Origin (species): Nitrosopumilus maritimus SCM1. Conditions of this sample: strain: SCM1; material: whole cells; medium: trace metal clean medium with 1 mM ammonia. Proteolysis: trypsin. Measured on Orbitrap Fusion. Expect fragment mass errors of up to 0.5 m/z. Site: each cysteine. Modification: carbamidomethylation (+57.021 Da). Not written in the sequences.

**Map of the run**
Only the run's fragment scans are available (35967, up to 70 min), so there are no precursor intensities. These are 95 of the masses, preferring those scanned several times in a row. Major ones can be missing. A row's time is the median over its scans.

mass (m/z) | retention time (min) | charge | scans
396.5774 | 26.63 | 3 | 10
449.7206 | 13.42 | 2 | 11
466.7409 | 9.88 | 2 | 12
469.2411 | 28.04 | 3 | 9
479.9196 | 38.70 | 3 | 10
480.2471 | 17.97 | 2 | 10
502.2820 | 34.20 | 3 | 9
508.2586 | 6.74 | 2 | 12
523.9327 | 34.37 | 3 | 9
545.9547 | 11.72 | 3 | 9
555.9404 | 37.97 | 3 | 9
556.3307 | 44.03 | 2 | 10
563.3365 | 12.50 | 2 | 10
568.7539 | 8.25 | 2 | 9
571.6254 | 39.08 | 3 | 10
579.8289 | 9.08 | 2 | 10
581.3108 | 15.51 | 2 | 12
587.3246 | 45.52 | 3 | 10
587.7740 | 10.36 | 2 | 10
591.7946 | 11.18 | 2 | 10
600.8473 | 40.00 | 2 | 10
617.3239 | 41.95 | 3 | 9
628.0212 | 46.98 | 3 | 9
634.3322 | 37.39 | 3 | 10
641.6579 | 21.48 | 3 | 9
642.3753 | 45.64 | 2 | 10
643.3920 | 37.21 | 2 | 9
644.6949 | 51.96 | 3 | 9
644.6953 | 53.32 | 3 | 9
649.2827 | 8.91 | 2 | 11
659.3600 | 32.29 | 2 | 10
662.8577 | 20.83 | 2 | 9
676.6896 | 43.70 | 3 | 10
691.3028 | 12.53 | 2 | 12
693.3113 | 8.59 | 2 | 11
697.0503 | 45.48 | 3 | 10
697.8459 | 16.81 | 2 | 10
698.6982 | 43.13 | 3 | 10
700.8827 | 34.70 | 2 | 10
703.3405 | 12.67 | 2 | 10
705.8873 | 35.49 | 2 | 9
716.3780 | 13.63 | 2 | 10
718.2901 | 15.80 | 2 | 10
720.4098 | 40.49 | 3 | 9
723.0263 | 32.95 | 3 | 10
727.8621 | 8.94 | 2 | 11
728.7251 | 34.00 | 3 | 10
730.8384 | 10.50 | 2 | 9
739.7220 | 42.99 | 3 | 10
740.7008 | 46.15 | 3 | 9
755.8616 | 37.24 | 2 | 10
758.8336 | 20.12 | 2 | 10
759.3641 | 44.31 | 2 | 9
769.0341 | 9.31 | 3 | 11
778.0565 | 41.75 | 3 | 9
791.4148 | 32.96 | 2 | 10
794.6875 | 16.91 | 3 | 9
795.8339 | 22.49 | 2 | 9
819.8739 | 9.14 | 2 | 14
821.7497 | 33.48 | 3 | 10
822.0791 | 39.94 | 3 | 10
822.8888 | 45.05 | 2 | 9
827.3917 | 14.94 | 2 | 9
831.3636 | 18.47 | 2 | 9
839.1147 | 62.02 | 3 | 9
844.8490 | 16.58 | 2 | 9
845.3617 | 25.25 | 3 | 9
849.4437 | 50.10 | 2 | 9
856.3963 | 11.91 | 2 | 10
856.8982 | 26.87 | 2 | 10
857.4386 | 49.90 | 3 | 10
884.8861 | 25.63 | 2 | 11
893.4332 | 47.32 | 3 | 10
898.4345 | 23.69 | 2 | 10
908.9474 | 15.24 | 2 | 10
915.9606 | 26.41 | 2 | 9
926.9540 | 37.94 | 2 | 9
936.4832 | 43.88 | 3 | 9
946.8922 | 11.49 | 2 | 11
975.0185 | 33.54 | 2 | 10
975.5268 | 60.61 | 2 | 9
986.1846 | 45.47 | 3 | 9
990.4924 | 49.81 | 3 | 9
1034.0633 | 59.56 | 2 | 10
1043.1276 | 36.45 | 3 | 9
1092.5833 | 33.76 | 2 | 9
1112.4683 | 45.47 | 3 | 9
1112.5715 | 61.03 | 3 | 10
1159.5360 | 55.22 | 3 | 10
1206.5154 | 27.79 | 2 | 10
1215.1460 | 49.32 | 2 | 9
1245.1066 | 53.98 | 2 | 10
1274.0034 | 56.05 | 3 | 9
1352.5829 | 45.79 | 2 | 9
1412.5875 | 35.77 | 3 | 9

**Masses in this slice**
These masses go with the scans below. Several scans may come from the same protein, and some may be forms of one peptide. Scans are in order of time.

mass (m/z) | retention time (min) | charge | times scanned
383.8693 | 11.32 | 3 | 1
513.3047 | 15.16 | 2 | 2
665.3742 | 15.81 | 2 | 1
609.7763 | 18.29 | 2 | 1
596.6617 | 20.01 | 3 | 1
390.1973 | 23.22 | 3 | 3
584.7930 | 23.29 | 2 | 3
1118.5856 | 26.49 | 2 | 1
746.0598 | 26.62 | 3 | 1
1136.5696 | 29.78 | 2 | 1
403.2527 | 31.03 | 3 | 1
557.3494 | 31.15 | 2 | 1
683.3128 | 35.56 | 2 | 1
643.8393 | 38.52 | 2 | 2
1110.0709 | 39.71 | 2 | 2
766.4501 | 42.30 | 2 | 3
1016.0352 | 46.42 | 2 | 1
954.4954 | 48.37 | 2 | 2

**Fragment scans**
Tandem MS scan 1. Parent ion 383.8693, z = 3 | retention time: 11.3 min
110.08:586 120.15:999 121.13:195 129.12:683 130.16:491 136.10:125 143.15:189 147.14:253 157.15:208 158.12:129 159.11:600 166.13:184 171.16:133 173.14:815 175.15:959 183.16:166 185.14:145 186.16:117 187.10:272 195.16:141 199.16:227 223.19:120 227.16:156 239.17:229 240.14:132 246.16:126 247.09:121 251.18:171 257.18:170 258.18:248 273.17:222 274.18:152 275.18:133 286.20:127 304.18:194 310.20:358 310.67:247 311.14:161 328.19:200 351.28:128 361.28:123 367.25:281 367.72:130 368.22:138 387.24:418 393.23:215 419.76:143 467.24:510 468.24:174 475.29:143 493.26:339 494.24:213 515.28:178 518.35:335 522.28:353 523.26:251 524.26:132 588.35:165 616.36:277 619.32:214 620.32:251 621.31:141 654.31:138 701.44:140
Match: SIDAFTKPDR
Estimated confidence: 98%
Ions assigned: 175.15 -> y1, 515.28 -> y4, 616.36 -> y5, 475.29 -> y8^2, 157.15 -> y1-H2O, 183.16 -> b2-H2O, 173.14 -> a2, 387.24 -> y3 or b4, 120.15 -> Imm-F

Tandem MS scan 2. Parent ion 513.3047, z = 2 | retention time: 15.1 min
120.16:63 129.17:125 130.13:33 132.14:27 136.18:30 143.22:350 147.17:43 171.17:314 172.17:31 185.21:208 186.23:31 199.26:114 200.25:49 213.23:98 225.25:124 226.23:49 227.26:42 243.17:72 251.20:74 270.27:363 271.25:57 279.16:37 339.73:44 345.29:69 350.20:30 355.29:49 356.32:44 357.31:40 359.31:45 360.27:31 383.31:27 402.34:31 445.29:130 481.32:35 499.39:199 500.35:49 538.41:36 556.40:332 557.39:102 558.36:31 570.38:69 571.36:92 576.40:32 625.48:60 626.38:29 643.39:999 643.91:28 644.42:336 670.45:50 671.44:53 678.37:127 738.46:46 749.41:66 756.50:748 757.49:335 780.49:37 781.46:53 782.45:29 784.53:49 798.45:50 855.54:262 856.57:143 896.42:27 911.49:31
Match: GLVISGPGPTK
Estimated confidence: 99%
Ions assigned: 147.17 -> y1, 345.29 -> y3, 402.34 -> y4, 499.39 -> y5, 556.40 -> y6, 643.39 -> y7, 756.50 -> y8, 855.54 -> y9, 171.17 -> b2, 270.27 -> b3, 383.31 -> b4, 129.17 -> y1-H2O, 481.32 -> y5-H2O, 538.41 -> y6-H2O, 625.48 -> y7-H2O, 738.46 -> y8-H2O, 143.22 -> a2, 355.29 -> a4, 500.35 -> y5 iso1, 557.39 -> y6 iso1, 757.49 -> y8 iso1, 856.57 -> y9 iso1

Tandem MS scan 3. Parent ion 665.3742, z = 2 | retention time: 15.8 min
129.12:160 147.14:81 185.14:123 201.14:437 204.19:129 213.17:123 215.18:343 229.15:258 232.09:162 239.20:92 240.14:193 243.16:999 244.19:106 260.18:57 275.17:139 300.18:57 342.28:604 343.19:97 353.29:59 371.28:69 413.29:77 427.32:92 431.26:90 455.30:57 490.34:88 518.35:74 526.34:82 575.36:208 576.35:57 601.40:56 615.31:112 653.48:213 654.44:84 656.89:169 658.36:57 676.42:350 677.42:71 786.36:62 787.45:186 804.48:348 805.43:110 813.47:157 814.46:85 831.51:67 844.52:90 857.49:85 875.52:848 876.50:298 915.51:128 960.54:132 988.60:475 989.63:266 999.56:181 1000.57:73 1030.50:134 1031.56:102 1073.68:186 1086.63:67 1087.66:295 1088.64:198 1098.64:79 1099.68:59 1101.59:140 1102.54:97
Match: IEVLAQTGSGVAGK
Estimated confidence: 99%
Ions assigned: 147.14 -> y1, 204.19 -> y2, 275.17 -> y3, 431.26 -> y5, 518.35 -> y6, 575.36 -> y7, 676.42 -> y8, 804.48 -> y9, 875.52 -> y10, 988.60 -> y11, 1087.66 -> y12, 243.16 -> b2, 342.28 -> b3, 455.30 -> b4, 526.34 -> b5, 654.44 -> b6, 129.12 -> y1-H2O, 413.29 -> y5-H2O, 658.36 -> y8-H2O, 786.36 -> y9-H2O, 787.45 -> y9-NH3, 857.49 -> y10-H2O, 215.18 -> a2, 427.32 -> a4, 1098.64 -> a12, 576.35 -> y7 iso1, 677.42 -> y8 iso1, 805.43 -> y9 iso1, 876.50 -> y10 iso1, 989.63 -> y11 iso1, 1088.64 -> y12 iso1

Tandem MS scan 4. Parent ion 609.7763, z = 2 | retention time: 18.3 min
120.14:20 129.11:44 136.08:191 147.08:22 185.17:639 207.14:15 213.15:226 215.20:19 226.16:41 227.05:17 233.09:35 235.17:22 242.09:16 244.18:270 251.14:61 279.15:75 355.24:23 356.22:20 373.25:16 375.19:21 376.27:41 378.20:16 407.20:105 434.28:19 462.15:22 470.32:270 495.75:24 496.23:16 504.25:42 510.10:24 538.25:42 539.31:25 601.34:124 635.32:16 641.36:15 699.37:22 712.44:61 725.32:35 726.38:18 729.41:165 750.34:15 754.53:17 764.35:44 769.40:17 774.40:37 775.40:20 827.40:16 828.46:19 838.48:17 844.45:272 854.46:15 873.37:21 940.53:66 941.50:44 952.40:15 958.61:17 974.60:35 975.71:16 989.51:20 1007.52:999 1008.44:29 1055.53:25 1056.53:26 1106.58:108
Match: YDSGAWYSAAK
Estimated confidence: 90%
Ions assigned: 147.08 -> y1, 376.27 -> y4, 725.32 -> y6, 940.53 -> y9, 1055.53 -> y10, 279.15 -> b2, 129.11 -> y1-H2O, 251.14 -> a2, 726.38 -> y6 iso1, 941.50 -> y9 iso1

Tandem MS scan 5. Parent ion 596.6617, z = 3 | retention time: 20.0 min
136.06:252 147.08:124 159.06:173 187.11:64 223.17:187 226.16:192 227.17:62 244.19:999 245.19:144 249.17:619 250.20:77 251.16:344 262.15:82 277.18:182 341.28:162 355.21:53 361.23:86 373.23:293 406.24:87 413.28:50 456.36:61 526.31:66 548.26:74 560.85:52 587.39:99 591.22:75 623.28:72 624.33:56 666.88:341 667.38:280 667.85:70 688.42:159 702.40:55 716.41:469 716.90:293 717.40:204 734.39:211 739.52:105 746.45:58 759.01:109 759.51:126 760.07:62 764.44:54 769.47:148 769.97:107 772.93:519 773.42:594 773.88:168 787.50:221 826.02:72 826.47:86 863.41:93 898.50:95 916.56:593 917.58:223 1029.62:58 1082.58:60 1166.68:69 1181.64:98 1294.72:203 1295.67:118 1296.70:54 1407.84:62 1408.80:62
Match: HLQEDIVERPDVIPK
Estimated confidence: 99%
Ions assigned: 147.08 -> y1, 244.19 -> y2, 456.36 -> y4, 769.47 -> y13^2, 826.02 -> y14^2, 251.16 -> b2, 623.28 -> b5, 560.85 -> b9^2, 666.88 -> b11^2, 716.41 -> b12^2, 772.93 -> b13^2, 226.16 -> y2-H2O, 361.23 -> b3-H2O, 223.17 -> a2

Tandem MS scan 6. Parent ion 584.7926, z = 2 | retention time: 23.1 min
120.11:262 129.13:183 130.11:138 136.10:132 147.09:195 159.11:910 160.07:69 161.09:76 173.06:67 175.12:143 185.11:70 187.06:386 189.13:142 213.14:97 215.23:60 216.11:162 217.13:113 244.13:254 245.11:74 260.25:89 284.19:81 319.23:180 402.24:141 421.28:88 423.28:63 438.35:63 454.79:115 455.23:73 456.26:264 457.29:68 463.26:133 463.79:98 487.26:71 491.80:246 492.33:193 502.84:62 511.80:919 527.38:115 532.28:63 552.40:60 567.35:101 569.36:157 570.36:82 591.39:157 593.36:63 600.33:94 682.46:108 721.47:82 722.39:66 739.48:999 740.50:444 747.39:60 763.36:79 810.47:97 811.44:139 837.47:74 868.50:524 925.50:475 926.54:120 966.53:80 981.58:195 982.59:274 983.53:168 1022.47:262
Match: DAGWGLLHGDK
Estimated confidence: 99%
Ions assigned: 147.09 -> y1, 319.23 -> y3, 456.26 -> y4, 569.36 -> y5, 682.46 -> y6, 739.48 -> y7, 925.50 -> y8, 463.26 -> y8^2, 982.59 -> y9, 491.80 -> y9^2, 527.38 -> y10^2, 187.06 -> b2, 244.13 -> b3, 487.26 -> b5, 600.33 -> b6, 1022.47 -> b10, 511.80 -> b10^2, 129.13 -> y1-H2O, 438.35 -> y4-H2O, 552.40 -> y5-NH3, 721.47 -> y7-H2O, 216.11 -> a3, 402.24 -> a4, 457.29 -> y4 iso1, 740.50 -> y7 iso1, 926.54 -> y8 iso1, 983.53 -> y9 iso1

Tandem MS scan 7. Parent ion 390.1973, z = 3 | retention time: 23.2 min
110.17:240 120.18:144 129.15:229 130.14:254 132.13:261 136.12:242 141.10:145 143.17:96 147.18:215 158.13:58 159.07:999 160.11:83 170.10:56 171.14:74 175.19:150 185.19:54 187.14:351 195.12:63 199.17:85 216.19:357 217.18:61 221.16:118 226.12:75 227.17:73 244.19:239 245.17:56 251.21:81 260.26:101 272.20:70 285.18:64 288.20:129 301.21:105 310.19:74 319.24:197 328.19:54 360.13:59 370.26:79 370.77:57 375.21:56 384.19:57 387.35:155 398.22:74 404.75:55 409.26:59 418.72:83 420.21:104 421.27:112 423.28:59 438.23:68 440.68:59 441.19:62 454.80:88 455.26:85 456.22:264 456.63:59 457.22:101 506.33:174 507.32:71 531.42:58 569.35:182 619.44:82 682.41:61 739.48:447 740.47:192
Same neutral mass as scan 6, at another charge and at about the same time. The peaks in common include scan 6's b2, y1, y3, y4, y5, y6 and y7.
Match: DAGWGLLHGDK
Estimated confidence: 99%
Ions assigned: 147.18 -> y1, 319.24 -> y3, 456.22 -> y4, 569.35 -> y5, 285.18 -> y5^2, 682.41 -> y6, 739.48 -> y7, 370.26 -> y7^2, 187.14 -> b2, 129.15 -> y1-H2O, 130.14 -> y1-NH3, 438.23 -> y4-H2O, 226.12 -> b3-H2O, 216.19 -> a3, 244.19 -> b3 or b5^2, 110.17 -> Imm-H, 159.07 -> Imm-W, 740.47 -> y7 iso1

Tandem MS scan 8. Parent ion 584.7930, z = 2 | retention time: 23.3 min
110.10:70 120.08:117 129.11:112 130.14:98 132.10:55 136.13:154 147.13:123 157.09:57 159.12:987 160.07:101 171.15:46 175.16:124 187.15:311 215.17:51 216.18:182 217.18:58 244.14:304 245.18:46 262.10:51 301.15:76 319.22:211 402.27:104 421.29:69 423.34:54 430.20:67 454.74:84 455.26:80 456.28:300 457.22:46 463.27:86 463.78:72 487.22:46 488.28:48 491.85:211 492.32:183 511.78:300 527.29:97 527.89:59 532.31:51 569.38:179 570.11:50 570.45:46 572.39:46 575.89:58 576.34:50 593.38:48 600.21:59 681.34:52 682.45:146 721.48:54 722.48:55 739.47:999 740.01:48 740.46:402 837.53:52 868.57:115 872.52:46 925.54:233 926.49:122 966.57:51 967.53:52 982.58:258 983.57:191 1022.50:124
Same precursor as scan 6 and at about the same time. Shared peaks include scan 6's y5, y6, y7, y8, y8^2, y9, y9^2 and y10^2.
Match: DAGWGLLHGDK
Estimated confidence: 99%
Ions assigned: 147.13 -> y1, 262.10 -> y2, 319.22 -> y3, 456.28 -> y4, 569.38 -> y5, 682.45 -> y6, 739.47 -> y7, 925.54 -> y8, 463.27 -> y8^2, 982.58 -> y9, 491.85 -> y9^2, 527.29 -> y10^2, 187.15 -> b2, 244.14 -> b3, 430.20 -> b4, 487.22 -> b5, 600.21 -> b6, 1022.50 -> b10, 511.78 -> b10^2, 129.11 -> y1-H2O, 301.15 -> y3-H2O, 721.48 -> y7-H2O, 722.48 -> y7-NH3, 216.18 -> a3, 402.27 -> a4, 572.39 -> a6, 575.89 -> parent-H2O^2, 110.10 -> Imm-H, 457.22 -> y4 iso1, 926.49 -> y8 iso1, 983.57 -> y9 iso1

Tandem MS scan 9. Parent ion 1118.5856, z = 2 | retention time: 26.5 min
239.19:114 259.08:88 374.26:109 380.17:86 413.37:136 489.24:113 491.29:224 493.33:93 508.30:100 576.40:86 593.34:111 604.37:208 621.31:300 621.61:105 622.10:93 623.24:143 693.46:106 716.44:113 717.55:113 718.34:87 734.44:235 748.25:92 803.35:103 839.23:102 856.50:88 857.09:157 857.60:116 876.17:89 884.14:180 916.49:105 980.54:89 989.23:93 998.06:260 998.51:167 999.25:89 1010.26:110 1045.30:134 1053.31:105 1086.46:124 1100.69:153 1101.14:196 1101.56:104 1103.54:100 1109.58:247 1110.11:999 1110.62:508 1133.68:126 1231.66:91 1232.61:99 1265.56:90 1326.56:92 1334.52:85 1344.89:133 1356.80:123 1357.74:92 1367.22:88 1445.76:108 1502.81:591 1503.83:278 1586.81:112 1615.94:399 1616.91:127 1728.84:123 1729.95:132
Match: QLHEIIGTLQQEQGTADNIK
Estimated confidence: 99%
Ions assigned: 374.26 -> y3, 489.24 -> y4, 1103.54 -> y10, 1231.66 -> y11, 1445.76 -> y13, 1502.81 -> y14, 1615.94 -> y15, 1728.84 -> y16, 998.06 -> y18^2, 508.30 -> b4, 621.31 -> b5, 734.44 -> b6, 1133.68 -> b10, 839.23 -> b15^2, 491.29 -> b4-NH3, 604.37 -> b5-NH3, 716.44 -> b6-H2O, 717.55 -> b6-NH3, 593.34 -> a5, 989.23 -> b18^2 or y18-H2O^2, 1109.58 -> parent-H2O^2, 1503.83 -> y14 iso1, 1616.91 -> y15 iso1

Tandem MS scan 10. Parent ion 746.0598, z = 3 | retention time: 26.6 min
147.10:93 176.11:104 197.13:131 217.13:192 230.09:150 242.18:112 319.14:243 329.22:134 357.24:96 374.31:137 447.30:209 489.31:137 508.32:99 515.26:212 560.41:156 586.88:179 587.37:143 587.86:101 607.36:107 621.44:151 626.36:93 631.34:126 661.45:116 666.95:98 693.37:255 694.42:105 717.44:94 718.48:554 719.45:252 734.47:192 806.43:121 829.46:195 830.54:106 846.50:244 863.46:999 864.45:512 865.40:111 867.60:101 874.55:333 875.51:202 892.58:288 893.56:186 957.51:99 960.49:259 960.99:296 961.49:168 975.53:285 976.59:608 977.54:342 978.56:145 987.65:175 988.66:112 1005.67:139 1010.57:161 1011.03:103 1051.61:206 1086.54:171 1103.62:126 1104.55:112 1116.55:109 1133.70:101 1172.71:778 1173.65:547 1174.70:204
Same neutral mass as scan 9, at another charge and at about the same time. Shared peaks include that scan's b4, b5, b6, b10, y3, y4 and y10.
Match: QLHEIIGTLQQEQGTADNIK
Estimated confidence: 99%
Ions assigned: 147.10 -> y1, 374.31 -> y3, 489.31 -> y4, 560.41 -> y5, 661.45 -> y6, 718.48 -> y7, 846.50 -> y8, 975.53 -> y9, 1103.62 -> y10, 242.18 -> b2, 508.32 -> b4, 621.44 -> b5, 734.47 -> b6, 892.58 -> b8, 1005.67 -> b9, 1133.70 -> b10, 631.34 -> b11^2, 357.24 -> y3-NH3, 829.46 -> y8-NH3, 957.51 -> y9-H2O, 1086.54 -> y10-NH3, 717.44 -> b6-NH3, 987.65 -> b9-H2O, 874.55 -> b16^2 or b8-H2O, 719.45 -> y7 iso1, 830.54 -> y8-NH3 iso1, 893.56 -> b8 iso1, 988.66 -> b9-H2O iso1, 1104.55 -> y10 iso1

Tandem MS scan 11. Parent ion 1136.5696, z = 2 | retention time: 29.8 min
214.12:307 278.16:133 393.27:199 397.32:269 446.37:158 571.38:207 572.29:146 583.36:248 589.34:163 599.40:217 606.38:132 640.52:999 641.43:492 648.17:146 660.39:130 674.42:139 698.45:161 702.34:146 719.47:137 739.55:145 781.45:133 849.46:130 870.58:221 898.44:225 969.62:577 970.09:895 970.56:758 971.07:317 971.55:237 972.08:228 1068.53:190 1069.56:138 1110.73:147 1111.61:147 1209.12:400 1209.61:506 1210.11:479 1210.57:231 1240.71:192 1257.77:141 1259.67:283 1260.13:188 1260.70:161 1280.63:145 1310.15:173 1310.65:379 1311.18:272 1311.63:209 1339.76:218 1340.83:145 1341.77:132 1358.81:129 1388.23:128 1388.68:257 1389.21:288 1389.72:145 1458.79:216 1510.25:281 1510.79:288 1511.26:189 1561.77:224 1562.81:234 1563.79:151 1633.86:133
Match: TGSQLEVVSGSAEHGNMLASLGK
Estimated confidence: 60%
Ions assigned: 719.47 -> y7, 1458.79 -> y15, 571.38 -> y6-NH3, 702.34 -> y7-NH3, 599.40 -> b6-NH3, 698.45 -> b7-NH3

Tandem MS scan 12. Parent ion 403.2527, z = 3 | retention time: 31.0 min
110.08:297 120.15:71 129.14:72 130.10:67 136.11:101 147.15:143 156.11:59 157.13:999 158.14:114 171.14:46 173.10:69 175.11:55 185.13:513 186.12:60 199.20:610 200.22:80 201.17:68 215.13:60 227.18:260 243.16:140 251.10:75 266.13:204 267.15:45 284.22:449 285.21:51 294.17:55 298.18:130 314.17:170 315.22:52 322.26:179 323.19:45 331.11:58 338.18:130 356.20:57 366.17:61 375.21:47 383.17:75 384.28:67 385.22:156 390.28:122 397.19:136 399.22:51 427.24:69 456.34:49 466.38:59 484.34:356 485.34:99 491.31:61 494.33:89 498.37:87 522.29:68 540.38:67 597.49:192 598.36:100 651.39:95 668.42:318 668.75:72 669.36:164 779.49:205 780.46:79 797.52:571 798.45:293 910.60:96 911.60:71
Match: LLAIEAISLHK
Estimated confidence: 99%
Ions assigned: 147.15 -> y1, 284.22 -> y2, 397.19 -> y3, 484.34 -> y4, 597.49 -> y5, 668.42 -> y6, 797.52 -> y7, 399.22 -> y7^2, 910.60 -> y8, 491.31 -> y9^2, 227.18 -> b2, 298.18 -> b3, 540.38 -> b5, 129.14 -> y1-H2O, 466.38 -> y4-H2O, 651.39 -> y6-NH3, 779.49 -> y7-H2O, 390.28 -> y7-H2O^2, 199.20 -> a2, 110.08 -> Imm-H, 485.34 -> y4 iso1, 598.36 -> y5 iso1, 798.45 -> y7 iso1, 911.60 -> y8 iso1

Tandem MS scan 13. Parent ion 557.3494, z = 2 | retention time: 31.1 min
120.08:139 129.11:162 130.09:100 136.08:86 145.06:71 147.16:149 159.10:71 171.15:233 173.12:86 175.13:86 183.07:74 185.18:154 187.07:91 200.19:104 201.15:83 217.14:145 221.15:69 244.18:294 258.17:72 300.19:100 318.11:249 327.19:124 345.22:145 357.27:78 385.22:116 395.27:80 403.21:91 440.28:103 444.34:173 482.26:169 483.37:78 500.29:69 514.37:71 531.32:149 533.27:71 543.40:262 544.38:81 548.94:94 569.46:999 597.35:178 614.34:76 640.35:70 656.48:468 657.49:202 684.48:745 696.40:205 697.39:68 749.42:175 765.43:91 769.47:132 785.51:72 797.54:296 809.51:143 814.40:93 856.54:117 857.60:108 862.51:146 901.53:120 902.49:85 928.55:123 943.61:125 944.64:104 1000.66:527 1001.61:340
Match: IGSSILVSLPK
Estimated confidence: 99%
Ions assigned: 147.16 -> y1, 244.18 -> y2, 357.27 -> y3, 444.34 -> y4, 543.40 -> y5, 656.48 -> y6, 769.47 -> y7, 856.54 -> y8, 943.61 -> y9, 1000.66 -> y10, 171.15 -> b2, 258.17 -> b3, 345.22 -> b4, 129.11 -> y1-H2O, 327.19 -> b4-H2O, 440.28 -> b5-H2O, 544.38 -> y5 iso1, 657.49 -> y6 iso1, 1001.61 -> y10 iso1

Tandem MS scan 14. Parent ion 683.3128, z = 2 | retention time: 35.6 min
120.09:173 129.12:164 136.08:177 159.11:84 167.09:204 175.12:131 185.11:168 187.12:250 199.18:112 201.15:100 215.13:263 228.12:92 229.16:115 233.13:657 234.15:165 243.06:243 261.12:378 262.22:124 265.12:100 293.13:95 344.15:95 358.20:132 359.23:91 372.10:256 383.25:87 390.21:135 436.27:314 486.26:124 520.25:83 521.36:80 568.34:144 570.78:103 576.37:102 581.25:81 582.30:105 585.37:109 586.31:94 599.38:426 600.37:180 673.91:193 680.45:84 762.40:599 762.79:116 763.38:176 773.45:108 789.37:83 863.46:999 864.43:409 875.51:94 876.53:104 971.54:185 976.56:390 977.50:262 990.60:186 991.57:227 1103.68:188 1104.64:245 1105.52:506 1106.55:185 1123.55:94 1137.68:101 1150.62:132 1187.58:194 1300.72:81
Match: EMELTYYFNR
Estimated confidence: 99%
Ions assigned: 175.12 -> y1, 436.27 -> y3, 599.38 -> y4, 762.40 -> y5, 863.46 -> y6, 976.56 -> y7, 1105.52 -> y8, 261.12 -> b2, 390.21 -> b3, 581.25 -> y4-H2O, 582.30 -> y4-NH3, 243.06 -> b2-H2O, 372.10 -> b3-H2O, 233.13 -> a2, 120.09 -> Imm-F, 136.08 -> Imm-Y, 600.37 -> y4 iso1, 864.43 -> y6 iso1, 977.50 -> y7 iso1, 1106.55 -> y8 iso1

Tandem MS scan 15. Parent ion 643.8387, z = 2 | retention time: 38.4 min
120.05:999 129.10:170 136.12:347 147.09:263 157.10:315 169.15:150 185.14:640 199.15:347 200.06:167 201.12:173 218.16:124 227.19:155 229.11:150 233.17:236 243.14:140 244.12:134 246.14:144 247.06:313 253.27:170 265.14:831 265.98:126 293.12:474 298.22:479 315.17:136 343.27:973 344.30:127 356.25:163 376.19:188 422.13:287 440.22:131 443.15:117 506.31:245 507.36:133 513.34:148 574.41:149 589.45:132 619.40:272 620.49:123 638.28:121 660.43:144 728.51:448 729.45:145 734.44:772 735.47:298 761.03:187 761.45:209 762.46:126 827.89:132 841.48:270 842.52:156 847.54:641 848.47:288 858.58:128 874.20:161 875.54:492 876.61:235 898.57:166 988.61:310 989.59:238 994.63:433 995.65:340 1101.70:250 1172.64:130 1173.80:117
Match: EYFIDIYPVK
Estimated confidence: 99%
Ions assigned: 147.09 -> y1, 246.14 -> y2, 343.27 -> y3, 506.31 -> y4, 619.40 -> y5, 734.44 -> y6, 847.54 -> y7, 994.63 -> y8, 293.12 -> b2, 440.22 -> b3, 129.10 -> y1-H2O, 422.13 -> b3-H2O, 265.14 -> a2, 120.05 -> Imm-F, 136.12 -> Imm-Y, 620.49 -> y5 iso1, 735.47 -> y6 iso1, 848.47 -> y7 iso1, 995.65 -> y8 iso1

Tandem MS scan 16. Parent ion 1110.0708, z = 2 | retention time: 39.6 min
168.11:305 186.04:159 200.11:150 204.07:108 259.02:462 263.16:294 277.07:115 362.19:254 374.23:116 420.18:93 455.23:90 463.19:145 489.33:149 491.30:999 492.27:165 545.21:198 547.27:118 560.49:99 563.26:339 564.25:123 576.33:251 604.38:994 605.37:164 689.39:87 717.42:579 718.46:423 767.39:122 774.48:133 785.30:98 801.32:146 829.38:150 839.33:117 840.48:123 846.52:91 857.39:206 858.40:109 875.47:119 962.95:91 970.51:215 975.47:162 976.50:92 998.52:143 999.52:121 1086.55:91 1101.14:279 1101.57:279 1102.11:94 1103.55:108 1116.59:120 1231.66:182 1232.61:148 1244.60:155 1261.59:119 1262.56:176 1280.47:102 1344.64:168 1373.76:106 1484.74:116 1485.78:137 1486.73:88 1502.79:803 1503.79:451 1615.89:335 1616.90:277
Compared with scan 9, this peptide measures about 17.03 Da lighter. The peaks in common include that scan's y3, y4, y10, y11, y14 and y15. Shifted by that mass: that scan's b4 to 491.30, b5 to 604.38, b6 to 717.42, b10 to 1116.59.
Match: [-17.0265]-QLHEIIGTLQQEQGTADNIK
Estimated confidence: 99%
Ions assigned: 374.23 -> y3, 489.33 -> y4, 560.49 -> y5, 718.46 -> y7, 846.52 -> y8, 975.47 -> y9, 1103.55 -> y10, 1231.66 -> y11, 1344.64 -> y12, 1502.79 -> y14, 1615.89 -> y15, 362.19 -> b3, 491.30 -> b4, 604.38 -> b5, 717.42 -> b6, 774.48 -> b7, 875.47 -> b8, 1116.59 -> b10, 1244.60 -> b11, 1373.76 -> b12, 829.38 -> y8-NH3, 1086.55 -> y10-NH3, 1485.78 -> y14-NH3, 970.51 -> b9-H2O, 463.19 -> a4, 576.33 -> a5, 689.39 -> a6, 1484.74 -> b13-NH3 or y14-H2O, 1101.14 -> parent-H2O^2, 492.27 -> b4 iso1, 605.37 -> b5 iso1, 976.50 -> y9 iso1, 1232.61 -> y11 iso1, 1486.73 -> y14-NH3 iso1, 1503.79 -> y14 iso1, 1616.90 -> y15 iso1

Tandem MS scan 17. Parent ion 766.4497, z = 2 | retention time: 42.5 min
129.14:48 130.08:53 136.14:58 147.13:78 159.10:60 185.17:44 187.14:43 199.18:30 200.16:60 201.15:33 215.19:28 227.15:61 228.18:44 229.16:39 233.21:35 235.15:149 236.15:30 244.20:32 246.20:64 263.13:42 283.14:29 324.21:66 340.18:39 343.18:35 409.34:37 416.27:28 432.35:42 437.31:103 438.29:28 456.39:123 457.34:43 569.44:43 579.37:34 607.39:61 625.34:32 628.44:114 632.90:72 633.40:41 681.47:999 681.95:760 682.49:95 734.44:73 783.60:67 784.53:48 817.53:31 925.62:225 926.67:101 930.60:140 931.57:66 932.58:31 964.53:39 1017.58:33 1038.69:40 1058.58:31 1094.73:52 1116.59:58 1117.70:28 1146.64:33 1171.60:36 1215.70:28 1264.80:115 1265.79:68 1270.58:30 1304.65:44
Match: GLPPELPTVPVWVK
Estimated confidence: 99%
Ions assigned: 147.13 -> y1, 246.20 -> y2, 432.35 -> y3, 628.44 -> y5, 925.62 -> y8, 1038.69 -> y9, 1264.80 -> y11, 632.90 -> y11^2, 681.47 -> y12^2, 607.39 -> b6, 129.14 -> y1-H2O, 130.08 -> y1-NH3, 579.37 -> a6, 159.10 -> Imm-W, 926.67 -> y8 iso1, 1265.79 -> y11 iso1

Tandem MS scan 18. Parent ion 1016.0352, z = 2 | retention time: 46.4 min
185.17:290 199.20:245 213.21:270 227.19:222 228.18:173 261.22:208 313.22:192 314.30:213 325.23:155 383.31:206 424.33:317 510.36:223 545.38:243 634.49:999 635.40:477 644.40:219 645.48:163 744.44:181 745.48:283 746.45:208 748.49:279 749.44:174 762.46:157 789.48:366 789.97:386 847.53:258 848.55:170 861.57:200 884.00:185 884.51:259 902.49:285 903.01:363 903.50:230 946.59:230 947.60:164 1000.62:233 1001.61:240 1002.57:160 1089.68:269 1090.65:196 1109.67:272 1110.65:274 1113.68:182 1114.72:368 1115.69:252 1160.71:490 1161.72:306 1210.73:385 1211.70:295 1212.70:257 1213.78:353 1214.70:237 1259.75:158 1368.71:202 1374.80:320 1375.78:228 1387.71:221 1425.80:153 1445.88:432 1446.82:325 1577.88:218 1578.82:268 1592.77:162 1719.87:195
Match: IAQSWADVADLVQPIYNK
Estimated confidence: 99%
Ions assigned: 261.22 -> y2, 424.33 -> y3, 634.49 -> y5, 762.46 -> y6, 861.57 -> y7, 1089.68 -> y9, 545.38 -> y9^2, 1160.71 -> y10, 1259.75 -> y11, 1374.80 -> y12, 1445.88 -> y13, 185.17 -> b2, 313.22 -> b3, 745.48 -> y6-NH3, 383.31 -> b4-NH3, 744.44 -> a7 or y6-H2O, 635.40 -> y5 iso1, 1090.65 -> y9 iso1, 1161.72 -> y10 iso1, 1375.78 -> y12 iso1, 1446.82 -> y13 iso1

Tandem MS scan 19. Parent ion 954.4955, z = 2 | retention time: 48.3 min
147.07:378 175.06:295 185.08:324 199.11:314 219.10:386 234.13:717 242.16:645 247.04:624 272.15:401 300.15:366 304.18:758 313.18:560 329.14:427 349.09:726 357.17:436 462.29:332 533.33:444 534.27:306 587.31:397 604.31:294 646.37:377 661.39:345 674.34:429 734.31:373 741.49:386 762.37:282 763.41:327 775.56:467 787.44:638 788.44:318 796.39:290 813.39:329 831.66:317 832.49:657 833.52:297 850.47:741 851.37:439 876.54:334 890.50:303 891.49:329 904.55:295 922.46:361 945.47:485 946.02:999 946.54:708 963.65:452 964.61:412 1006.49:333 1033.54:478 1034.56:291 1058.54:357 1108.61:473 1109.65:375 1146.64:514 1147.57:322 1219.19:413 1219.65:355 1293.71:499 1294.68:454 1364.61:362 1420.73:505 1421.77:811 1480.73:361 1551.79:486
Match: DMLKDDNLIGFLAIDSK
Estimated confidence: 99%
Ions assigned: 147.07 -> y1, 234.13 -> y2, 349.09 -> y3, 462.29 -> y4, 533.33 -> y5, 646.37 -> y6, 850.47 -> y8, 963.65 -> y9, 1420.73 -> y13, 831.66 -> y15^2, 247.04 -> b2, 832.49 -> b7, 1058.54 -> b9, 219.10 -> a2, 833.52 -> b7 iso1, 851.37 -> y8 iso1

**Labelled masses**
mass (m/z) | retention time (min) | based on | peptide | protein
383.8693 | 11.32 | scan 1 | SIDAFTKPDR | Phosphate uptake regulator, PhoU (A9A2T6)
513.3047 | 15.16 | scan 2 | GLVISGPGPTK | prf1
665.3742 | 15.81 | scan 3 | IEVLAQTGSGVAGK | prf1
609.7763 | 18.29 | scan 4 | YDSGAWYSAAK | Peptidase (A9A1M5)
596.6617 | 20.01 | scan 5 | HLQEDIVERPDVIPK | prf1
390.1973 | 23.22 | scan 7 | DAGWGLLHGDK | prf1
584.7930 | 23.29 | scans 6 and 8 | DAGWGLLHGDK | prf1
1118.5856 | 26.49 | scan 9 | QLHEIIGTLQQEQGTADNIK | prf1
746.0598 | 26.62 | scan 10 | QLHEIIGTLQQEQGTADNIK | prf1
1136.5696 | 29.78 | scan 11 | TGSQLEVVSGSAEHGNMLASLGK (uncertain) | prf1, if the peptide is right
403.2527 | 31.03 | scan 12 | LLAIEAISLHK | Phosphate uptake regulator, PhoU (A9A2T6)
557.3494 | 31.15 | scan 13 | IGSSILVSLPK | Phosphate uptake regulator, PhoU (A9A2T6)
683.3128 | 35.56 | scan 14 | EMELTYYFNR | prf1
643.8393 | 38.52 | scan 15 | EYFIDIYPVK | prf1
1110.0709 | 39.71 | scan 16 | [-17.0265]-QLHEIIGTLQQEQGTADNIK | prf1
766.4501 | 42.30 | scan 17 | GLPPELPTVPVWVK | Peptidase (A9A1M5)
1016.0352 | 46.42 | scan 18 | IAQSWADVADLVQPIYNK | Phosphate uptake regulator, PhoU (A9A2T6)
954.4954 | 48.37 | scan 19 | DMLKDDNLIGFLAIDSK | prf1

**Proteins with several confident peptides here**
- Scans 1, 12, 13 and 18: 4 peptides of Phosphate uptake regulator, PhoU (Nmar_1717, A9A2T6). These scans cover residues 11-21, 256-276 and 309-326 of its 326 residues.
- Scans 2, 3, 5, 6, 7, 8, 9, 10, 14, 15, 16 and 19: 8 peptides of Peptide chain release factor subunit 1 (prf1, A9A1E3). These scans cover residues 44-63, 142-183, 199-208, 215-235 and 342-356 of its 426 residues. Scan 11 may belong here too.
- Scans 4 and 17: 2 peptides of Peptidase (Nmar_1644, A9A1M5). These scans cover residues 205-215 and 293-306 of its 386 residues.